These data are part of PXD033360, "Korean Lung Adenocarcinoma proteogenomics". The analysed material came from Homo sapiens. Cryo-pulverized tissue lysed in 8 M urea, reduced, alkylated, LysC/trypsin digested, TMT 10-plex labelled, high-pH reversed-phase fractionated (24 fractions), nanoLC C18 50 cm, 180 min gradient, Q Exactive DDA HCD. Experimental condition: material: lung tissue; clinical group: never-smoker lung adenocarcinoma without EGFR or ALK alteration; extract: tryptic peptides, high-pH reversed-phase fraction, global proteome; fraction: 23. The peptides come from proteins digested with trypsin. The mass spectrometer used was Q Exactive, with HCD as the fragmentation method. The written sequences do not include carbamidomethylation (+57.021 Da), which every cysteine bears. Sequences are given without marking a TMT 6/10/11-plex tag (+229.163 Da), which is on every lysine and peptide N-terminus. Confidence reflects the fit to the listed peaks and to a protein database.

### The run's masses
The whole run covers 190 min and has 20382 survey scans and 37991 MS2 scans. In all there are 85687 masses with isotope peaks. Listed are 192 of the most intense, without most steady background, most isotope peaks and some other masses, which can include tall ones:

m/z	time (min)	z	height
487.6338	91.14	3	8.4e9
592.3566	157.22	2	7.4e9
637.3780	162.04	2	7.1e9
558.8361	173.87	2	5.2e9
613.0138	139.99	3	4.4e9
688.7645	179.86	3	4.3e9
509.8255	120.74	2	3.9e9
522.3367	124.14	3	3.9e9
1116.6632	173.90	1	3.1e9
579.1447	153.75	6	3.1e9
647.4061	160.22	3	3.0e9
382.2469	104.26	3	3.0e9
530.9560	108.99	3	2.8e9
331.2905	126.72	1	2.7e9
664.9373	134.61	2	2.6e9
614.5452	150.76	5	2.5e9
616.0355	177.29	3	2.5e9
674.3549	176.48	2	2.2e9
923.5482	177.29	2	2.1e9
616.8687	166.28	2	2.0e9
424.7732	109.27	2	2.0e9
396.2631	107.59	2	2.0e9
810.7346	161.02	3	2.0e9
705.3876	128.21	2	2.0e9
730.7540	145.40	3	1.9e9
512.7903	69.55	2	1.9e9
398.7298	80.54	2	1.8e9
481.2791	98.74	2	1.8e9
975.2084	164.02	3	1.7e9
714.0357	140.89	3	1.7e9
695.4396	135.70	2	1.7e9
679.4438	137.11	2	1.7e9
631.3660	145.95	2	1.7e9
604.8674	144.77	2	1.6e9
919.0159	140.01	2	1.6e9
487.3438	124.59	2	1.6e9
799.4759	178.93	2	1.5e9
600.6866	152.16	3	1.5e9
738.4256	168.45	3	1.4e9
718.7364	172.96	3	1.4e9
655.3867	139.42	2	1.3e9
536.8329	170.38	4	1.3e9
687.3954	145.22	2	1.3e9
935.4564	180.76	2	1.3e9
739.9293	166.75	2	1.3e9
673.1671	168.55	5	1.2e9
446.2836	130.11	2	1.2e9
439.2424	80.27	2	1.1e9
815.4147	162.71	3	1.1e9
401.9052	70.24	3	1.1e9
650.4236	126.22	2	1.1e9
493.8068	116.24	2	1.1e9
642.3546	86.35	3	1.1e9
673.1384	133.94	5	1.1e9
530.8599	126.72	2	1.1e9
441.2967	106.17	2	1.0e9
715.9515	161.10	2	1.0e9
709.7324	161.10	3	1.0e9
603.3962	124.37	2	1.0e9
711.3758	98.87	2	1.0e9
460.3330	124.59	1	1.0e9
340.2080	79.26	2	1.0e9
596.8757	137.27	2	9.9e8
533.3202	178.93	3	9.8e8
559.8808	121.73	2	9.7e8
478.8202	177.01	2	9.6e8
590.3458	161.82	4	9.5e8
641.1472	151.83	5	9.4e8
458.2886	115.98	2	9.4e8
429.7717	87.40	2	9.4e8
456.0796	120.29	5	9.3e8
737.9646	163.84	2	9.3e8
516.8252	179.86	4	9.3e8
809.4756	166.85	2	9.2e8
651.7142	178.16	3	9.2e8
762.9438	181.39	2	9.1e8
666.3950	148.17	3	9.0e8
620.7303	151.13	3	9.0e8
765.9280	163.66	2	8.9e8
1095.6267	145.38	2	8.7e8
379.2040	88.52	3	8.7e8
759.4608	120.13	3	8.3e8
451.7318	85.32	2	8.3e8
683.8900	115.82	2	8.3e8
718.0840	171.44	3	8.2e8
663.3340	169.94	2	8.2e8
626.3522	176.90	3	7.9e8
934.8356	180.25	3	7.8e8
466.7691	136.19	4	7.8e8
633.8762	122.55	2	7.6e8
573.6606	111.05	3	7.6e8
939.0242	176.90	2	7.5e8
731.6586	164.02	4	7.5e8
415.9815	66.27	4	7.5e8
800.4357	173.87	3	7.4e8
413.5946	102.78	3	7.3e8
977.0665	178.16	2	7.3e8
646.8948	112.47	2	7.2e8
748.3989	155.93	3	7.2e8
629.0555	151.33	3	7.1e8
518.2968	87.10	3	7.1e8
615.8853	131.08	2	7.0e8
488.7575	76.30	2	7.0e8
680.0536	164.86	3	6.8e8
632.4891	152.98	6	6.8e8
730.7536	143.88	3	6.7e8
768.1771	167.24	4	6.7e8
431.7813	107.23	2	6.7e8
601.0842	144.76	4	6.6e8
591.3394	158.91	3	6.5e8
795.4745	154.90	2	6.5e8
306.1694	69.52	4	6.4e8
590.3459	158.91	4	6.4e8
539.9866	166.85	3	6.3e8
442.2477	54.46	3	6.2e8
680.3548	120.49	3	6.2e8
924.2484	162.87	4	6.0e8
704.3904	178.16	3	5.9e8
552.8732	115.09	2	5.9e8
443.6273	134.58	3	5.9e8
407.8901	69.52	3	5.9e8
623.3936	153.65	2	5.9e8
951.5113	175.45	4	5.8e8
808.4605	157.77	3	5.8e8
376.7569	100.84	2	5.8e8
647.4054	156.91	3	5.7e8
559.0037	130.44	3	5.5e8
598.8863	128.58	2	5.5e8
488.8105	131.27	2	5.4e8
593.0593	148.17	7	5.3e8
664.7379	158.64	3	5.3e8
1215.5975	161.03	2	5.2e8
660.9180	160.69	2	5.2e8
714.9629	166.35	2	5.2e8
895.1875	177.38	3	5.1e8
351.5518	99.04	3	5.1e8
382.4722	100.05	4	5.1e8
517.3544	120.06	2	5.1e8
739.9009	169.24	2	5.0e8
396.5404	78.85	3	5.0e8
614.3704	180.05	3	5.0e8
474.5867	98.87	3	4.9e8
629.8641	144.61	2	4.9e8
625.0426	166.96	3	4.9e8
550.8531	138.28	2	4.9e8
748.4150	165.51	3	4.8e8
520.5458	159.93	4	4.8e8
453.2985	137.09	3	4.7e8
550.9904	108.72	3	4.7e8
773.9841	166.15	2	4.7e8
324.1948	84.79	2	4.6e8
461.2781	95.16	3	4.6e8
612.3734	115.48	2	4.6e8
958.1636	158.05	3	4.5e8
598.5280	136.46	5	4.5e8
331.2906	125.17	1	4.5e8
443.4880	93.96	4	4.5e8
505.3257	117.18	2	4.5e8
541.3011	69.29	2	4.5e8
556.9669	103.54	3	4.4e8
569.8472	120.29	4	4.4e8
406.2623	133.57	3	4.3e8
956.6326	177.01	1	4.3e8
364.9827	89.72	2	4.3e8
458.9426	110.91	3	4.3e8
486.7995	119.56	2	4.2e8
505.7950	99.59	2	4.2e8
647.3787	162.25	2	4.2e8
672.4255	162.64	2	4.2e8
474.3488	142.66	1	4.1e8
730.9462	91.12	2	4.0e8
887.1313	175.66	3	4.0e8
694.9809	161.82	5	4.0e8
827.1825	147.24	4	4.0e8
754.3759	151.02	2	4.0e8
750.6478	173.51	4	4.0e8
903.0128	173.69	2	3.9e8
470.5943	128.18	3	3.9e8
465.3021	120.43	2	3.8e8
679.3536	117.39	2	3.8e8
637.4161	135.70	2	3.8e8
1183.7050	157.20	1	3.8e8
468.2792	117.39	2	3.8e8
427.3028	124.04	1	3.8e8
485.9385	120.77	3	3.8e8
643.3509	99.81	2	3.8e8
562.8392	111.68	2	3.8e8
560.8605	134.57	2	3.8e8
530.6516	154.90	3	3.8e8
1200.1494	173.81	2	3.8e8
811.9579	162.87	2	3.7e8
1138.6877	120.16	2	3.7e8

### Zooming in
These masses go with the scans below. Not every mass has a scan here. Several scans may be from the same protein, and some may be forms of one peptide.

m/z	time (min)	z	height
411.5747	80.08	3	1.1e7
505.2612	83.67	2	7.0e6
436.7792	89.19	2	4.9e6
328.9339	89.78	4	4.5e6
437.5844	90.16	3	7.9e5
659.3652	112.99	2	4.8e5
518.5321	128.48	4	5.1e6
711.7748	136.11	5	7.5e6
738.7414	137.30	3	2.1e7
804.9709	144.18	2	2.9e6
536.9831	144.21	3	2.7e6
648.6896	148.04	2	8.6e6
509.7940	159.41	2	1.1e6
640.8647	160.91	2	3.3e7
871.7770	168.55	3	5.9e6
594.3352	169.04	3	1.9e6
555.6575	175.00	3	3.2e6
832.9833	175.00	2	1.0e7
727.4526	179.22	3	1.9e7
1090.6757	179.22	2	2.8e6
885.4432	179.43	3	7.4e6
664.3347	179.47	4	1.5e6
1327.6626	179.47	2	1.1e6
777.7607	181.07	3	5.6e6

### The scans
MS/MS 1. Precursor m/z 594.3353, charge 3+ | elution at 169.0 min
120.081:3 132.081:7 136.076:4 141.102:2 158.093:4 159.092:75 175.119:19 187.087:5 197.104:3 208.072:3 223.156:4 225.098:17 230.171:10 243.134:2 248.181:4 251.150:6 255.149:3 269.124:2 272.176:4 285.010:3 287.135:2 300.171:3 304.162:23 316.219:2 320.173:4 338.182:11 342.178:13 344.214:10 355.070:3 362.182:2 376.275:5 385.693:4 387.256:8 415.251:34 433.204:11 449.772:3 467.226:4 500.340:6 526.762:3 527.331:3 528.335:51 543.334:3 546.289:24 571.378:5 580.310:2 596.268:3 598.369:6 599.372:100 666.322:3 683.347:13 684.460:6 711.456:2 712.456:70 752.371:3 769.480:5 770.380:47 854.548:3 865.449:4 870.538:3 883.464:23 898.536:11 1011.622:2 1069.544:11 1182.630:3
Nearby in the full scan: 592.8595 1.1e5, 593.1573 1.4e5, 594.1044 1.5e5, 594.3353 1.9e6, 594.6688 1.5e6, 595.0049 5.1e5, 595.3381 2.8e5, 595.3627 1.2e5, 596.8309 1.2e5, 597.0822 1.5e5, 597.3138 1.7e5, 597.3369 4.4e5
Peptide call: NALALWLSHLEER [firm]
What each peak is: [(158.093, "y1-NH3"), (159.092, "imm W"), (175.119, "y1"), (197.104, "internal-SH-CO"), (223.156, "internal-HL-CO"), (225.098, "internal-SH"), (230.171, "tag ion"), (243.134, "internal-LE"), (251.150, "internal-HL"), (272.176, "internal-LW-CO"), (287.135, "y2-NH3"), (300.171, "internal-LW"), (304.162, "y2"), (316.219, "a1"), (320.173, "internal-LSH-H2O"), (338.182, "internal-LSH"), (342.178, "y5++"), (344.214, "b1"), (385.693, "y6++"), (387.256, "a2"), (415.251, "b2"), (433.204, "y3"), (467.226, "internal-SHLE"), (500.340, "a3"), (526.762, "y8-NH3++"), (528.335, "b3"), (546.289, "y4"), (571.378, "a4"), (599.372, "b4"), (666.322, "y5-NH3"), (683.347, "y5"), (684.460, "a5"), (712.456, "b5"), (752.371, "y6-H2O"), (770.380, "y6"), (865.449, "y7-H2O"), (870.538, "a6"), (883.464, "y7"), (898.536, "b6"), (1011.622, "b7"), (1069.544, "y8"), (1182.630, "y9")]

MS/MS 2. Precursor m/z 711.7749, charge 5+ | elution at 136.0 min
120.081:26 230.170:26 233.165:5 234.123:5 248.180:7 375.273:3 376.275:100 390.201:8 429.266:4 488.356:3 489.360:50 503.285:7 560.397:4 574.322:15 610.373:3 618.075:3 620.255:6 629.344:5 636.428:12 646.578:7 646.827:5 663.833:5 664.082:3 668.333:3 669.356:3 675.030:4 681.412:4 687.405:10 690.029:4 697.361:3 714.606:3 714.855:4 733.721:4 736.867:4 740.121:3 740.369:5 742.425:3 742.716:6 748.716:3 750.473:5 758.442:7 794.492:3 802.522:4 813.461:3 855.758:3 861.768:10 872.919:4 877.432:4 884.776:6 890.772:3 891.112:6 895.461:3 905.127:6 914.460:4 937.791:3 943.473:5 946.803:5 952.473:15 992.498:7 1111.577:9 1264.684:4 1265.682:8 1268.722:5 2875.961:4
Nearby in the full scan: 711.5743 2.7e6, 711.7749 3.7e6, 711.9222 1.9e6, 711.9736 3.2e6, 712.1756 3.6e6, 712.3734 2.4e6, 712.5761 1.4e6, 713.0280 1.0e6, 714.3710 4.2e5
Peptide call: CLALATHDNPLRREEM[Oxidation]HLEDSANFIK [good]
What each peak is: [(120.081, "imm F"), (230.170, "tag ion"), (376.275, "y1"), (390.201, "b1"), (489.360, "y2"), (503.285, "b2"), (574.322, "b3"), (636.428, "y3"), (669.356, "b15+++"), (687.405, "b4"), (750.473, "y4"), (758.442, "b5"), (1111.577, "b8")]
Likely interfering peptide: AQAELASFK/2 at m/z 711.92, with b2 429.266, y3 610.373, b4 629.344, y4 681.412, b5 742.425, y5 794.492

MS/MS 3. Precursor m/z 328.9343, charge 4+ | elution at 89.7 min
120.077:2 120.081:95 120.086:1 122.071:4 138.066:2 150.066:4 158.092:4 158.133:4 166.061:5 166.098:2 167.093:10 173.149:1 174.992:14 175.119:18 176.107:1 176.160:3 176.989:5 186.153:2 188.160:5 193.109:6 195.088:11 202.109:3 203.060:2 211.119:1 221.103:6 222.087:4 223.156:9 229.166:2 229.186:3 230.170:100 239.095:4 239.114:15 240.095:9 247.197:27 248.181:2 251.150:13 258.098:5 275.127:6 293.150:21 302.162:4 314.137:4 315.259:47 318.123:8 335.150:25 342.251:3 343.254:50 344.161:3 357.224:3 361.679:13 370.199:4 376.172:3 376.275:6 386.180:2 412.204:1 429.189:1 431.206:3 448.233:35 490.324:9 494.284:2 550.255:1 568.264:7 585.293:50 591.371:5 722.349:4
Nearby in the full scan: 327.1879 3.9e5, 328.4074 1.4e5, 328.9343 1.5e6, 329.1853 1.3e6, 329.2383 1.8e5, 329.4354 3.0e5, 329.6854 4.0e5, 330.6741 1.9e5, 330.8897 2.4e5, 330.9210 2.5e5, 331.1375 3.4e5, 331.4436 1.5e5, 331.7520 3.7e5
Peptide call: IFTHHLCR [firm]
What each peak is: [(120.081, "imm F"), (158.092, "y1-NH3"), (175.119, "y1"), (211.119, "internal-TH-CO"), (221.103, "internal-TH-H2O"), (223.156, "internal-HL-CO"), (230.170, "tag ion"), (239.114, "internal-TH"), (251.150, "internal-HL"), (275.127, "internal-HH"), (293.150, "y4++"), (315.259, "a1"), (318.123, "y2-NH3"), (335.150, "y2"), (343.254, "b1"), (361.679, "y5++"), (376.172, "internal-THH"), (386.180, "internal-FTH"), (412.204, "y6++"), (431.206, "y3-NH3"), (448.233, "y3"), (490.324, "b2"), (568.264, "y4-NH3"), (585.293, "y4"), (591.371, "b3"), (722.349, "y5")]

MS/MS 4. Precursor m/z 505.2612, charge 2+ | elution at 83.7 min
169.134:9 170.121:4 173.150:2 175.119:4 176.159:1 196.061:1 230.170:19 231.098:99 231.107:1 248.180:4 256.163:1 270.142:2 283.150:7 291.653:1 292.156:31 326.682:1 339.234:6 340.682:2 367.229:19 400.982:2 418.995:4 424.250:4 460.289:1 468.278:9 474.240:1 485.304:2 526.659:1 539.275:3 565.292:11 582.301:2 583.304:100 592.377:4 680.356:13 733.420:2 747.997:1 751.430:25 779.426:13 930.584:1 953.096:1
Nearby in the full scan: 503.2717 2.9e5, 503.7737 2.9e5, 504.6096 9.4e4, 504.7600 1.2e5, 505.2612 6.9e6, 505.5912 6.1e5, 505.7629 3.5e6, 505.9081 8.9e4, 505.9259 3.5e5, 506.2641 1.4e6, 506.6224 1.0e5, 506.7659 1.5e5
Peptide call: HTDPVPD [good]
What each peak is: [(230.170, "tag ion"), (231.098, "y2"), (339.234, "a1"), (340.682, "b4++"), (367.229, "b1"), (468.278, "b2"), (565.292, "b3-H2O"), (583.304, "b3"), (680.356, "b4"), (751.430, "a5"), (779.426, "b5")]

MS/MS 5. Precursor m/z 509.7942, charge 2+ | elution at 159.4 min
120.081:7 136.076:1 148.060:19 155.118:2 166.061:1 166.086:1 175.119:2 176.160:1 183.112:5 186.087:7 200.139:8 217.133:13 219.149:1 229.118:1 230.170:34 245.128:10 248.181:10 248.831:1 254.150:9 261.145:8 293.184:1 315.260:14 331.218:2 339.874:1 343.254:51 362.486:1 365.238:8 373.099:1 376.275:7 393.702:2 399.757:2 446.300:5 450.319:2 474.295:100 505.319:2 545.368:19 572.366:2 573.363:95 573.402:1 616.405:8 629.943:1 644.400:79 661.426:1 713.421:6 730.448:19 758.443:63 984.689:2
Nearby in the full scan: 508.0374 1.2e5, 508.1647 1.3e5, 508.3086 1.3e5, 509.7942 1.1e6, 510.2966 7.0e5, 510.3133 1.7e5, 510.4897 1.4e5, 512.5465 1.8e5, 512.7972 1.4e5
Peptide call: IMVANIE [firm]
What each peak is: [(148.060, "y1"), (186.087, "internal-AN"), (230.170, "tag ion"), (261.145, "y2"), (315.260, "a1"), (343.254, "b1"), (446.300, "a2"), (474.295, "b2"), (545.368, "a3"), (573.363, "b3"), (616.405, "a4"), (644.400, "b4"), (730.448, "a5"), (758.443, "b5")]

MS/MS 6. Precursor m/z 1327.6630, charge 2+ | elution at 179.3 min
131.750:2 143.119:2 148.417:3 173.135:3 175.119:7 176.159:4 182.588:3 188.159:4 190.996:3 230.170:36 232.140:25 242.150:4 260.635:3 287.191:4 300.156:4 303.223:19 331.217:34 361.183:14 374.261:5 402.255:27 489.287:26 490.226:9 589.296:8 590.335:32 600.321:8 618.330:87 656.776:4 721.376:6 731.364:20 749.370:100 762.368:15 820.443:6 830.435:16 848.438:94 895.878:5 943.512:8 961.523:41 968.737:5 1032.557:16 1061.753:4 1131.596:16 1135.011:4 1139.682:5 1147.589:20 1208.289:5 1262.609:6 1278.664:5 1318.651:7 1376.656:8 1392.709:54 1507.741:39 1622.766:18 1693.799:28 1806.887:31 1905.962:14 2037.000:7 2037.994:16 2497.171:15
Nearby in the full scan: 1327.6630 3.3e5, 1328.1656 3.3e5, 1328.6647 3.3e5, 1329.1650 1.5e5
Peptide call: TASEMVLADDNFSTIVAAVEEGR [firm]
What each peak is: [(175.119, "y1"), (230.170, "tag ion"), (232.140, "y2"), (242.150, "internal-VAA"), (300.156, "internal-LAD"), (303.223, "a1"), (331.217, "b1"), (361.183, "y3"), (374.261, "a2"), (402.255, "b2"), (489.287, "b3"), (490.226, "y4"), (589.296, "y5"), (590.335, "a4"), (600.321, "b4-H2O"), (618.330, "b4"), (721.376, "a5"), (731.364, "y7"), (749.370, "b5"), (820.443, "a6"), (830.435, "y8"), (848.438, "b6"), (943.512, "y9"), (961.523, "b7"), (1032.557, "b8"), (1131.596, "y11"), (1147.589, "b9"), (1262.609, "b10"), (1278.664, "y12"), (1318.651, "precursor-H2O++"), (1376.656, "b11"), (1392.709, "y13"), (1507.741, "y14"), (1622.766, "y15"), (1693.799, "y16"), (1806.887, "y17"), (1905.962, "y18"), (2037.000, "y19"), (2037.994, "y19 M+1")]

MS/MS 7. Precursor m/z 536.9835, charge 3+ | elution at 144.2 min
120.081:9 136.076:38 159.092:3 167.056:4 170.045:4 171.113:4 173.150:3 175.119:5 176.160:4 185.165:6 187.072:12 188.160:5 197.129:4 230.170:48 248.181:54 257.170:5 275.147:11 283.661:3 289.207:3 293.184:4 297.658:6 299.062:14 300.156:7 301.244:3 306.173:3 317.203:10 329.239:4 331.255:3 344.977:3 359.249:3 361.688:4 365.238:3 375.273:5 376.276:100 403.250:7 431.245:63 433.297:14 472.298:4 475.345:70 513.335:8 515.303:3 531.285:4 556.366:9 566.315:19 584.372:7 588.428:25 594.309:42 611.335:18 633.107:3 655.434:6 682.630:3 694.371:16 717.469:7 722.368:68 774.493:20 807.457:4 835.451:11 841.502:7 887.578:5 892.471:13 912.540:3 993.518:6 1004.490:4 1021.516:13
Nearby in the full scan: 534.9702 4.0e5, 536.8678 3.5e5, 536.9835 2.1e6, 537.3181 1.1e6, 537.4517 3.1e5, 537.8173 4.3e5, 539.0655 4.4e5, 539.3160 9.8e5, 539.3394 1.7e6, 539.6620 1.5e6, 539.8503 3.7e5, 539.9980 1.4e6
Peptide call: SNYQLGELVK [firm]
What each peak is: [(136.076, "imm Y"), (171.113, "internal-LG"), (187.072, "internal-GE"), (230.170, "tag ion"), (289.207, "a1"), (300.156, "internal-LGE"), (317.203, "b1"), (359.249, "y1-NH3"), (376.276, "y1"), (403.250, "a2"), (431.245, "b2"), (475.345, "y2"), (566.315, "a3"), (588.428, "y3"), (594.309, "b3"), (694.371, "a4"), (717.469, "y4"), (722.368, "b4"), (774.493, "y5"), (807.457, "a5"), (835.451, "b5"), (887.578, "y6"), (892.471, "b6"), (993.518, "a7"), (1004.490, "b7-NH3"), (1021.516, "b7")]

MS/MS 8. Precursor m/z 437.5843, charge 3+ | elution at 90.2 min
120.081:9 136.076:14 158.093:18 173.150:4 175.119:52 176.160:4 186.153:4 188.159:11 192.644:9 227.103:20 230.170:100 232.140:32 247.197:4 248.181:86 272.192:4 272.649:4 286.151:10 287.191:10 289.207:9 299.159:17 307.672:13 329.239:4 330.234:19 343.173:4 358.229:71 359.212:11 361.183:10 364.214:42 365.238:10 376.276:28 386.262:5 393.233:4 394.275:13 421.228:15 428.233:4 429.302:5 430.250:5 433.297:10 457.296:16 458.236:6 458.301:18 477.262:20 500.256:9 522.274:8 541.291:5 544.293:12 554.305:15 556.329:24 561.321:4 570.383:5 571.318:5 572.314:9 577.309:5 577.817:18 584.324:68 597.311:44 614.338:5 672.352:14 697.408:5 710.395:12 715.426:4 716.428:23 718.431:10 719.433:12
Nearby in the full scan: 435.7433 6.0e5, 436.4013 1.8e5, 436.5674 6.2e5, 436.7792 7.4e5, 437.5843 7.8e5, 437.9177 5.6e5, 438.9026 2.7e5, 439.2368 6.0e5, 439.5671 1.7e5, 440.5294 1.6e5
Peptide call: GAPELPREGR [firm]
What each peak is: [(158.093, "y1-NH3"), (175.119, "y1"), (227.103, "internal-PE"), (230.170, "tag ion"), (232.140, "y2"), (286.151, "internal-RE"), (287.191, "b1"), (299.159, "y5-NH3++"), (307.672, "y5++"), (330.234, "a2"), (343.173, "y3-H2O"), (358.229, "b2"), (361.183, "y3"), (364.214, "y6++"), (477.262, "y8++"), (500.256, "y4-NH3"), (556.329, "a4"), (584.324, "b4"), (597.311, "y5-NH3"), (614.338, "y5"), (697.408, "b5"), (710.395, "y6-NH3")]

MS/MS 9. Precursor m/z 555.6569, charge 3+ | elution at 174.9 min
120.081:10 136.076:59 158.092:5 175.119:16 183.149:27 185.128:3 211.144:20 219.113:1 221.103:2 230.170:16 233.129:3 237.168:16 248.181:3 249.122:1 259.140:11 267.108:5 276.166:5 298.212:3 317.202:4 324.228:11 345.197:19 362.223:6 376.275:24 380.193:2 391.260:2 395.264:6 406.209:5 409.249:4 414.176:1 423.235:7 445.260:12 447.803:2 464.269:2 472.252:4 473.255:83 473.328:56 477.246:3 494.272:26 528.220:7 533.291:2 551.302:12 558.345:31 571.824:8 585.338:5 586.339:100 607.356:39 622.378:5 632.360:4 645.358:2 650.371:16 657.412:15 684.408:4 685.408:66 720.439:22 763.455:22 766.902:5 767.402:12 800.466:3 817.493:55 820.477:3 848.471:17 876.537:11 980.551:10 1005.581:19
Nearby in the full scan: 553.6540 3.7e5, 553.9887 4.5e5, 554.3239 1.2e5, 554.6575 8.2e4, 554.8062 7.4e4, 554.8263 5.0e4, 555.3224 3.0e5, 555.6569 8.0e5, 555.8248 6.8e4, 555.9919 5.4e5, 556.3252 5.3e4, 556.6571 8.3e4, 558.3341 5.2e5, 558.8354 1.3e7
Peptide call: DQLVYPLLAFTR [firm]
What each peak is: [(120.081, "imm F"), (136.076, "imm Y"), (158.092, "y1-NH3"), (175.119, "y1"), (183.149, "internal-PL-CO"), (185.128, "internal-LA"), (211.144, "internal-PL"), (219.113, "internal-AF"), (230.170, "tag ion"), (249.122, "internal-FT"), (259.140, "y2-NH3"), (276.166, "y2"), (298.212, "internal-LLA"), (317.202, "a1"), (324.228, "internal-PLL"), (345.197, "b1"), (395.264, "internal-PLLA"), (406.209, "y3-NH3"), (409.249, "y7++"), (423.235, "y3"), (445.260, "a2"), (473.255, "b2"), (477.246, "y4-NH3"), (494.272, "y4"), (558.345, "a3"), (586.339, "b3"), (607.356, "y5"), (657.412, "a4"), (685.408, "b4"), (720.439, "y6"), (800.466, "y7-NH3"), (817.493, "y7"), (820.477, "a5"), (848.471, "b5"), (980.551, "y8")]

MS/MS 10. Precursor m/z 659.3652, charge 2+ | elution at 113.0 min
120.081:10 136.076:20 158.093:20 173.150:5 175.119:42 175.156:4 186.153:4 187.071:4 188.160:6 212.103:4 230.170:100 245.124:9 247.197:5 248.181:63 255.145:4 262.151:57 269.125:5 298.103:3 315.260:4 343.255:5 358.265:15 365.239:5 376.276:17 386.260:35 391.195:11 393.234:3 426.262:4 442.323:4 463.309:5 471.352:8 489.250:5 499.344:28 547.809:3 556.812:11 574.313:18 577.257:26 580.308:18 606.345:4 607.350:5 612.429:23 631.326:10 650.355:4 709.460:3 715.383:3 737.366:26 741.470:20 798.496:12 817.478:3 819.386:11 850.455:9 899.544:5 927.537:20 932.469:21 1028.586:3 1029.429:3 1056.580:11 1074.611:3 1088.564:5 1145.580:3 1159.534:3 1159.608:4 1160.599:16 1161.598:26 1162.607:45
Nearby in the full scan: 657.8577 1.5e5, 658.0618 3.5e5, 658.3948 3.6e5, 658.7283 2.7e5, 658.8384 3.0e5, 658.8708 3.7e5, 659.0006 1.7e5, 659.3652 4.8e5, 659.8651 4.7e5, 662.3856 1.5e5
Peptide call: RLLEGEESR [good]
What each peak is: [(158.093, "y1-NH3"), (175.119, "y1"), (230.170, "tag ion"), (245.124, "y2-NH3"), (262.151, "y2"), (391.195, "y3"), (471.352, "a2"), (577.257, "y5"), (612.429, "b3"), (650.355, "precursor-H2O++"), (741.470, "b4"), (798.496, "b5"), (819.386, "y7"), (927.537, "b6"), (932.469, "y8"), (1028.586, "a7"), (1056.580, "b7")]

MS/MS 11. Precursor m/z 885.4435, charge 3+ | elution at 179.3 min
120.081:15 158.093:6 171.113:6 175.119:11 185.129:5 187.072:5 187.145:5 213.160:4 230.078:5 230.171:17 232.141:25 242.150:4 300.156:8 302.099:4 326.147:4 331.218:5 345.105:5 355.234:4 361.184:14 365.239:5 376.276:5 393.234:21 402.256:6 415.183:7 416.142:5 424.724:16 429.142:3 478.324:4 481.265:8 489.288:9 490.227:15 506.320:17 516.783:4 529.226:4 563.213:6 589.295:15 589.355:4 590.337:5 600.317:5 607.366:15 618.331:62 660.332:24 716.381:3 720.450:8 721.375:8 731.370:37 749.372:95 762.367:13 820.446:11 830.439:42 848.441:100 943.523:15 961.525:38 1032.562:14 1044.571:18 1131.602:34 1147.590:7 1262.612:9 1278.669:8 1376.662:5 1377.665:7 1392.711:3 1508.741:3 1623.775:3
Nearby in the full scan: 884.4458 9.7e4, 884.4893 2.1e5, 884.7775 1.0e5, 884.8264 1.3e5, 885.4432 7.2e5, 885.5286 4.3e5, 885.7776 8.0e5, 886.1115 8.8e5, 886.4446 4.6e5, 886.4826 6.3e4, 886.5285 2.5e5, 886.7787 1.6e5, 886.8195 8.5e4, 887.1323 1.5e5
The same neutral mass as scan 6, in a different charge state and at about the same time. Shared peaks include scan 6's y4, y5, y7, y8, y9, y11, y12 and y13.
Peptide call: TASEMVLADDNFSTIVAAVEEGR [firm]
What each peak is: [(120.081, "imm F"), (158.093, "y1-NH3"), (171.113, "internal-VA"), (175.119, "y1"), (185.129, "internal-LA"), (187.072, "internal-AD"), (213.160, "internal-VL"), (230.078, "internal-DN"), (230.171, "tag ion"), (232.141, "y2"), (242.150, "internal-VAA"), (300.156, "internal-LAD"), (302.099, "internal-ADD"), (331.218, "b1"), (345.105, "internal-DDN"), (355.234, "internal-IVAA"), (361.184, "y3"), (402.256, "b2"), (415.183, "internal-LADD"), (416.142, "internal-ADDN"), (489.288, "b3"), (490.227, "y4"), (589.295, "y5"), (590.337, "a4"), (600.317, "b4-H2O"), (618.331, "b4"), (660.332, "y6"), (721.375, "a5"), (731.370, "y7"), (749.372, "b5"), (820.446, "a6"), (830.439, "y8"), (848.441, "b6"), (943.523, "y9"), (961.525, "b7"), (1032.562, "b8"), (1044.571, "y10"), (1131.602, "y11"), (1147.590, "b9"), (1262.612, "b10"), (1278.669, "y12"), (1376.662, "b11"), (1377.665, "b11 M+1"), (1392.711, "y13")]

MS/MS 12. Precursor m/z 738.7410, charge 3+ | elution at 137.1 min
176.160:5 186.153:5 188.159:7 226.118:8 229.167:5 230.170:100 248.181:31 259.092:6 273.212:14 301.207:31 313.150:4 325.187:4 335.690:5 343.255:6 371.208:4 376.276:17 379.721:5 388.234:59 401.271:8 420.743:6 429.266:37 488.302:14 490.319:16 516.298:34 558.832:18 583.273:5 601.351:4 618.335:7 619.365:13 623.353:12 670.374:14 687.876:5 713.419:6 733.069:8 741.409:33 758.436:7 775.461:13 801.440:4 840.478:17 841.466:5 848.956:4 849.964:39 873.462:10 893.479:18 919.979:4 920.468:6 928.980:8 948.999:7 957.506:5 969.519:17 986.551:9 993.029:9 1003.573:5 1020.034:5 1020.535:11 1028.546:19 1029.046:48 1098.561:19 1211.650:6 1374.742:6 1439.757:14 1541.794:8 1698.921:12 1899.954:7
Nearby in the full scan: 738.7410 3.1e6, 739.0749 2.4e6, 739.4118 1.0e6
Peptide call: AQSPGAVEEILDRENK [firm]
What each peak is: [(226.118, "internal-PGA"), (230.170, "tag ion"), (259.092, "internal-EE"), (273.212, "a1"), (301.207, "b1"), (313.150, "internal-QSP"), (325.187, "internal-PGAV"), (376.276, "y1"), (379.721, "y4-NH3++"), (388.234, "y4++"), (401.271, "a2"), (429.266, "b2"), (488.302, "a3"), (490.319, "y2"), (516.298, "b3"), (558.832, "y7++"), (583.273, "internal-PGAVEE"), (601.351, "y3-H2O"), (619.365, "y3"), (623.353, "y8++"), (670.374, "b5"), (687.876, "y9++"), (713.419, "a6"), (733.069, "precursor-NH3+++"), (741.409, "b6"), (758.436, "y4-NH3"), (775.461, "y4"), (801.440, "y12++"), (840.478, "b7"), (849.964, "y13++"), (873.462, "y5-NH3"), (893.479, "y14++"), (919.979, "b15++"), (948.999, "y15-NH3++"), (957.506, "y15++"), (969.519, "b8"), (986.551, "y6-NH3"), (1003.573, "y6"), (1098.561, "b9"), (1211.650, "b10"), (1374.742, "y9"), (1439.757, "b12"), (1698.921, "y13")]

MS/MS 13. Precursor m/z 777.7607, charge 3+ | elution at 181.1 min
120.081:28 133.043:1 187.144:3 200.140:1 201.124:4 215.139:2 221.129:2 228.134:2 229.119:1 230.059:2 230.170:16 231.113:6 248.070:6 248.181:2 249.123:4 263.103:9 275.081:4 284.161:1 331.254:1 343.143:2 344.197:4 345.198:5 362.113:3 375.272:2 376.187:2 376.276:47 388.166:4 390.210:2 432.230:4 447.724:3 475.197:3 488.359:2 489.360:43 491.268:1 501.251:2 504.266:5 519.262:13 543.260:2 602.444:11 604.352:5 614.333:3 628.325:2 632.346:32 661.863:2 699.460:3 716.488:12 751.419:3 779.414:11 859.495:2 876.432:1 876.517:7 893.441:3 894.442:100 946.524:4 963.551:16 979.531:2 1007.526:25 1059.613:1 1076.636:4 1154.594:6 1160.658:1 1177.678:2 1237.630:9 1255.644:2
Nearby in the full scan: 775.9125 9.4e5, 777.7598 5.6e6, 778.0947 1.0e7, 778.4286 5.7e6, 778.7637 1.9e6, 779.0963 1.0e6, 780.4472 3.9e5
Peptide call: DSSLFDIFTLSCNLLK [firm]
What each peak is: [(120.081, "imm F"), (133.043, "imm C(cam)"), (187.144, "internal-TL-CO"), (200.140, "internal-NL-CO"), (201.124, "internal-SL"), (215.139, "internal-TL"), (221.129, "internal-FT-CO"), (228.134, "internal-NL"), (229.119, "internal-DI"), (230.059, "internal-SC-H2O"), (230.170, "tag ion"), (231.113, "internal-FT-H2O"), (248.070, "internal-SC"), (249.123, "internal-FT"), (263.103, "internal-FD"), (275.081, "internal-CN"), (345.198, "b1"), (362.113, "internal-SCN"), (376.187, "internal-LFD"), (376.276, "y1"), (388.166, "internal-CNL"), (432.230, "b2"), (475.197, "internal-LSCN"), (489.360, "y2"), (491.268, "a3"), (501.251, "b3-H2O"), (519.262, "b3"), (602.444, "y3"), (604.352, "a4"), (614.333, "b4-H2O"), (632.346, "b4"), (699.460, "y4-NH3"), (716.488, "y4"), (751.419, "a5"), (779.414, "b5"), (859.495, "y5-NH3"), (876.432, "b6-H2O"), (876.517, "y5"), (894.442, "b6"), (946.524, "y6-NH3"), (963.551, "y6"), (979.531, "a7"), (1007.526, "b7"), (1059.613, "y7-NH3"), (1076.636, "y7"), (1154.594, "b8"), (1160.658, "y8-NH3"), (1177.678, "y8"), (1237.630, "b9-H2O"), (1255.644, "b9")]

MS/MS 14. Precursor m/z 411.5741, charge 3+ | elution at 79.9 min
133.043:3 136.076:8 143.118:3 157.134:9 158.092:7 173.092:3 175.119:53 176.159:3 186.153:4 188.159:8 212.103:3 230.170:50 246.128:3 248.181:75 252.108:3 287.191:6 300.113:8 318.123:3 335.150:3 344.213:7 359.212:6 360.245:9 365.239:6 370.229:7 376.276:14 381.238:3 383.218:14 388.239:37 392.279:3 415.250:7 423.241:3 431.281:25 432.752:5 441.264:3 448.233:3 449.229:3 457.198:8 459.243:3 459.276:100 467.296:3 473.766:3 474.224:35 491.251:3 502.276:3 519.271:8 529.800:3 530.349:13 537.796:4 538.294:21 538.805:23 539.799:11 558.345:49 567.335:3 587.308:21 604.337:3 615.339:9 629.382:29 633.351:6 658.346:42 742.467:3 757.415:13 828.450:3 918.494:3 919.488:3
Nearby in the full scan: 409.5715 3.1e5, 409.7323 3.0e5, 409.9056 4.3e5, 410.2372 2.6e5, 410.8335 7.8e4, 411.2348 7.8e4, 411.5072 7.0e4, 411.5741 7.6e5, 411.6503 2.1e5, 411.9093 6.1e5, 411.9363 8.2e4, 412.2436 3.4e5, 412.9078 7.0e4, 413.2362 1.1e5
Peptide call: GTAVAICRR [firm]
What each peak is: [(133.043, "imm C(cam)"), (158.092, "y1-NH3"), (173.092, "internal-TA"), (175.119, "y1"), (230.170, "tag ion"), (246.128, "y3++"), (287.191, "b1"), (360.245, "a2"), (370.229, "b2-H2O"), (388.239, "b2"), (423.241, "y7++"), (431.281, "a3"), (441.264, "b3-H2O"), (459.276, "b3"), (473.766, "y8++"), (474.224, "y3-NH3"), (491.251, "y3"), (529.800, "b8++"), (530.349, "a4"), (558.345, "b4"), (587.308, "y4-NH3"), (604.337, "y4"), (629.382, "b5"), (658.346, "y5-NH3"), (742.467, "b6"), (757.415, "y6-NH3"), (828.450, "y7-NH3")]

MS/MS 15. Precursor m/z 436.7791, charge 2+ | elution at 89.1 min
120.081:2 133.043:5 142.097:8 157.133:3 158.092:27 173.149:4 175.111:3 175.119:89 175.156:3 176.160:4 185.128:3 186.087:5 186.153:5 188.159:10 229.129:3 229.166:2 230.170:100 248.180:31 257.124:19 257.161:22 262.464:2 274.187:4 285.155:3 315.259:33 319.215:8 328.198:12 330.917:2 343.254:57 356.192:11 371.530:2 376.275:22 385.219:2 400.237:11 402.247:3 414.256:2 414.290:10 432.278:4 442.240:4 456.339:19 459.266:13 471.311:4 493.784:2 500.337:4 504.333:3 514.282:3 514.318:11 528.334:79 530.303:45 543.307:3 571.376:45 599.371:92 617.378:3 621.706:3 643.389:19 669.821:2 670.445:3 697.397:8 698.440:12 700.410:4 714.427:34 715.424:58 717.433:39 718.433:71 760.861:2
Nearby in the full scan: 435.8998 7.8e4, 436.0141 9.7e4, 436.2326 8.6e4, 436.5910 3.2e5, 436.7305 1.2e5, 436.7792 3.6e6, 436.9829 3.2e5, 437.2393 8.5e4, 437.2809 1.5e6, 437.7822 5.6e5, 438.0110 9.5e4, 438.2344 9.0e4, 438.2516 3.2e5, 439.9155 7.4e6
Peptide call: IAGGAVR [firm]
What each peak is: [(158.092, "y1-NH3"), (175.119, "y1"), (186.087, "internal-AGG"), (230.170, "tag ion"), (257.124, "internal-AGGA"), (257.161, "y2-NH3"), (274.187, "y2"), (285.155, "internal-GGAV"), (315.259, "a1"), (328.198, "y3-NH3"), (343.254, "b1"), (385.219, "y4-NH3"), (402.247, "y4"), (414.290, "b2"), (442.240, "y5-NH3"), (459.266, "y5"), (471.311, "b3"), (500.337, "a4"), (528.334, "b4"), (530.303, "y6"), (571.376, "a5"), (599.371, "b5"), (670.445, "a6"), (698.440, "b6")]

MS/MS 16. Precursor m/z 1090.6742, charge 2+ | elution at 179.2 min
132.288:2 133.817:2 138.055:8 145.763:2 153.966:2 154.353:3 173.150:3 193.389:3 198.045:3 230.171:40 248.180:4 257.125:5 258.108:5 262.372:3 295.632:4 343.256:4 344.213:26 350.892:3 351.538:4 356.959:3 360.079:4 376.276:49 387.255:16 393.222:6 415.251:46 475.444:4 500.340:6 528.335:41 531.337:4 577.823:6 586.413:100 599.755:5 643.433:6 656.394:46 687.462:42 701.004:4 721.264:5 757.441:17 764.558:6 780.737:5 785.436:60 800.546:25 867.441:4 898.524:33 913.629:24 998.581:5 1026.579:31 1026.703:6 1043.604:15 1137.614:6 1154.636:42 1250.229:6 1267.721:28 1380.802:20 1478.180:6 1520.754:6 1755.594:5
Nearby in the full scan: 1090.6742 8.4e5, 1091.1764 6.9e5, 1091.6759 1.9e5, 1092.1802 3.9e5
Peptide call: NALQELQQIIITPIK [firm]
What each peak is: [(230.171, "tag ion"), (257.125, "internal-QQ"), (258.108, "internal-QE"), (344.213, "b1"), (376.276, "y1"), (387.255, "a2"), (415.251, "b2"), (500.340, "a3"), (528.335, "b3"), (586.413, "y3"), (656.394, "b4"), (687.462, "y4"), (757.441, "a5"), (785.436, "b5"), (800.546, "y5"), (898.524, "b6"), (913.629, "y6"), (998.581, "a7"), (1026.579, "b7"), (1137.614, "b8-NH3"), (1154.636, "b8"), (1267.721, "b9"), (1380.802, "b10")]

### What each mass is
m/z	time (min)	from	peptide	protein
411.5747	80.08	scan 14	GTAVAICRR	ATP2A2 (or a close relative)
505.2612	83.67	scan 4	HTDPVPD	ATP2A2
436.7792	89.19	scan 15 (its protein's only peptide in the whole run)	IAGGAVR	TRNT1 (rests on one peptide)
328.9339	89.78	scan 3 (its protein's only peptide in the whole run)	IFTHHLCR	MYBBP1A (rests on one peptide)
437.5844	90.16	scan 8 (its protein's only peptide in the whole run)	GAPELPREGR	SHROOM2 (rests on one peptide)
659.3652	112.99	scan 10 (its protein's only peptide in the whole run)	RLLEGEESR	KRT84 (or a close relative), a contaminant (rests on one peptide)
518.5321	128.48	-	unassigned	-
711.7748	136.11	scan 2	CLALATHDNPLRREEM[Oxidation]HLEDSANFIK	ATP2A2
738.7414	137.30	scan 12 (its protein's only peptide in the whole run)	AQSPGAVEEILDRENK	BET1L (rests on one peptide)
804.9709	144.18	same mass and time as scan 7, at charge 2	SNYQLGELVK	XPO7
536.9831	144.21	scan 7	SNYQLGELVK	XPO7
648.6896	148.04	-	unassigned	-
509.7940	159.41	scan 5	IMVANIE	SEC22B
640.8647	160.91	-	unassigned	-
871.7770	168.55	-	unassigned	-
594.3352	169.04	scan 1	NALALWLSHLEER	SAMD4B
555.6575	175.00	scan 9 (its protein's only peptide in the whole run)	DQLVYPLLAFTR	FBXO7 (rests on one peptide)
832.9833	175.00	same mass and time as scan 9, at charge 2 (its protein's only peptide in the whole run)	DQLVYPLLAFTR	FBXO7 (rests on one peptide)
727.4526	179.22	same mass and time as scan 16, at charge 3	NALQELQQIIITPIK	SAMD4B
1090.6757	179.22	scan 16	NALQELQQIIITPIK	SAMD4B
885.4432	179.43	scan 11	TASEMVLADDNFSTIVAAVEEGR	ATP2A2 (or a close relative)
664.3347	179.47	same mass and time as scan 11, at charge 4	TASEMVLADDNFSTIVAAVEEGR	ATP2A2 (or a close relative)
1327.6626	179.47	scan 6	TASEMVLADDNFSTIVAAVEEGR	ATP2A2 (or a close relative)
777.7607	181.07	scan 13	DSSLFDIFTLSCNLLK	XPO7

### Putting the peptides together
- Scans 1 and 16: 2 peptides of Protein Smaug homolog 2 (SAMD4B, Q5PRF9). These scans cover residues 141-153 and 378-392 of its 694 residues.
- Scans 2, 4, 6, 11 and 14: 4 peptides of Sarcoplasmic/endoplasmic reticulum calcium ATPase 2 (ATP2A2, P16615). These scans cover residues 190-196, 560-585, 629-637 and 728-750 of its 1042 residues. 2 of the peptides could also come from a close relative.
- Scans 7 and 13: 2 peptides of Exportin-7 (XPO7, Q9UIA9). These scans cover residues 183-198 and 339-348 of its 1087 residues.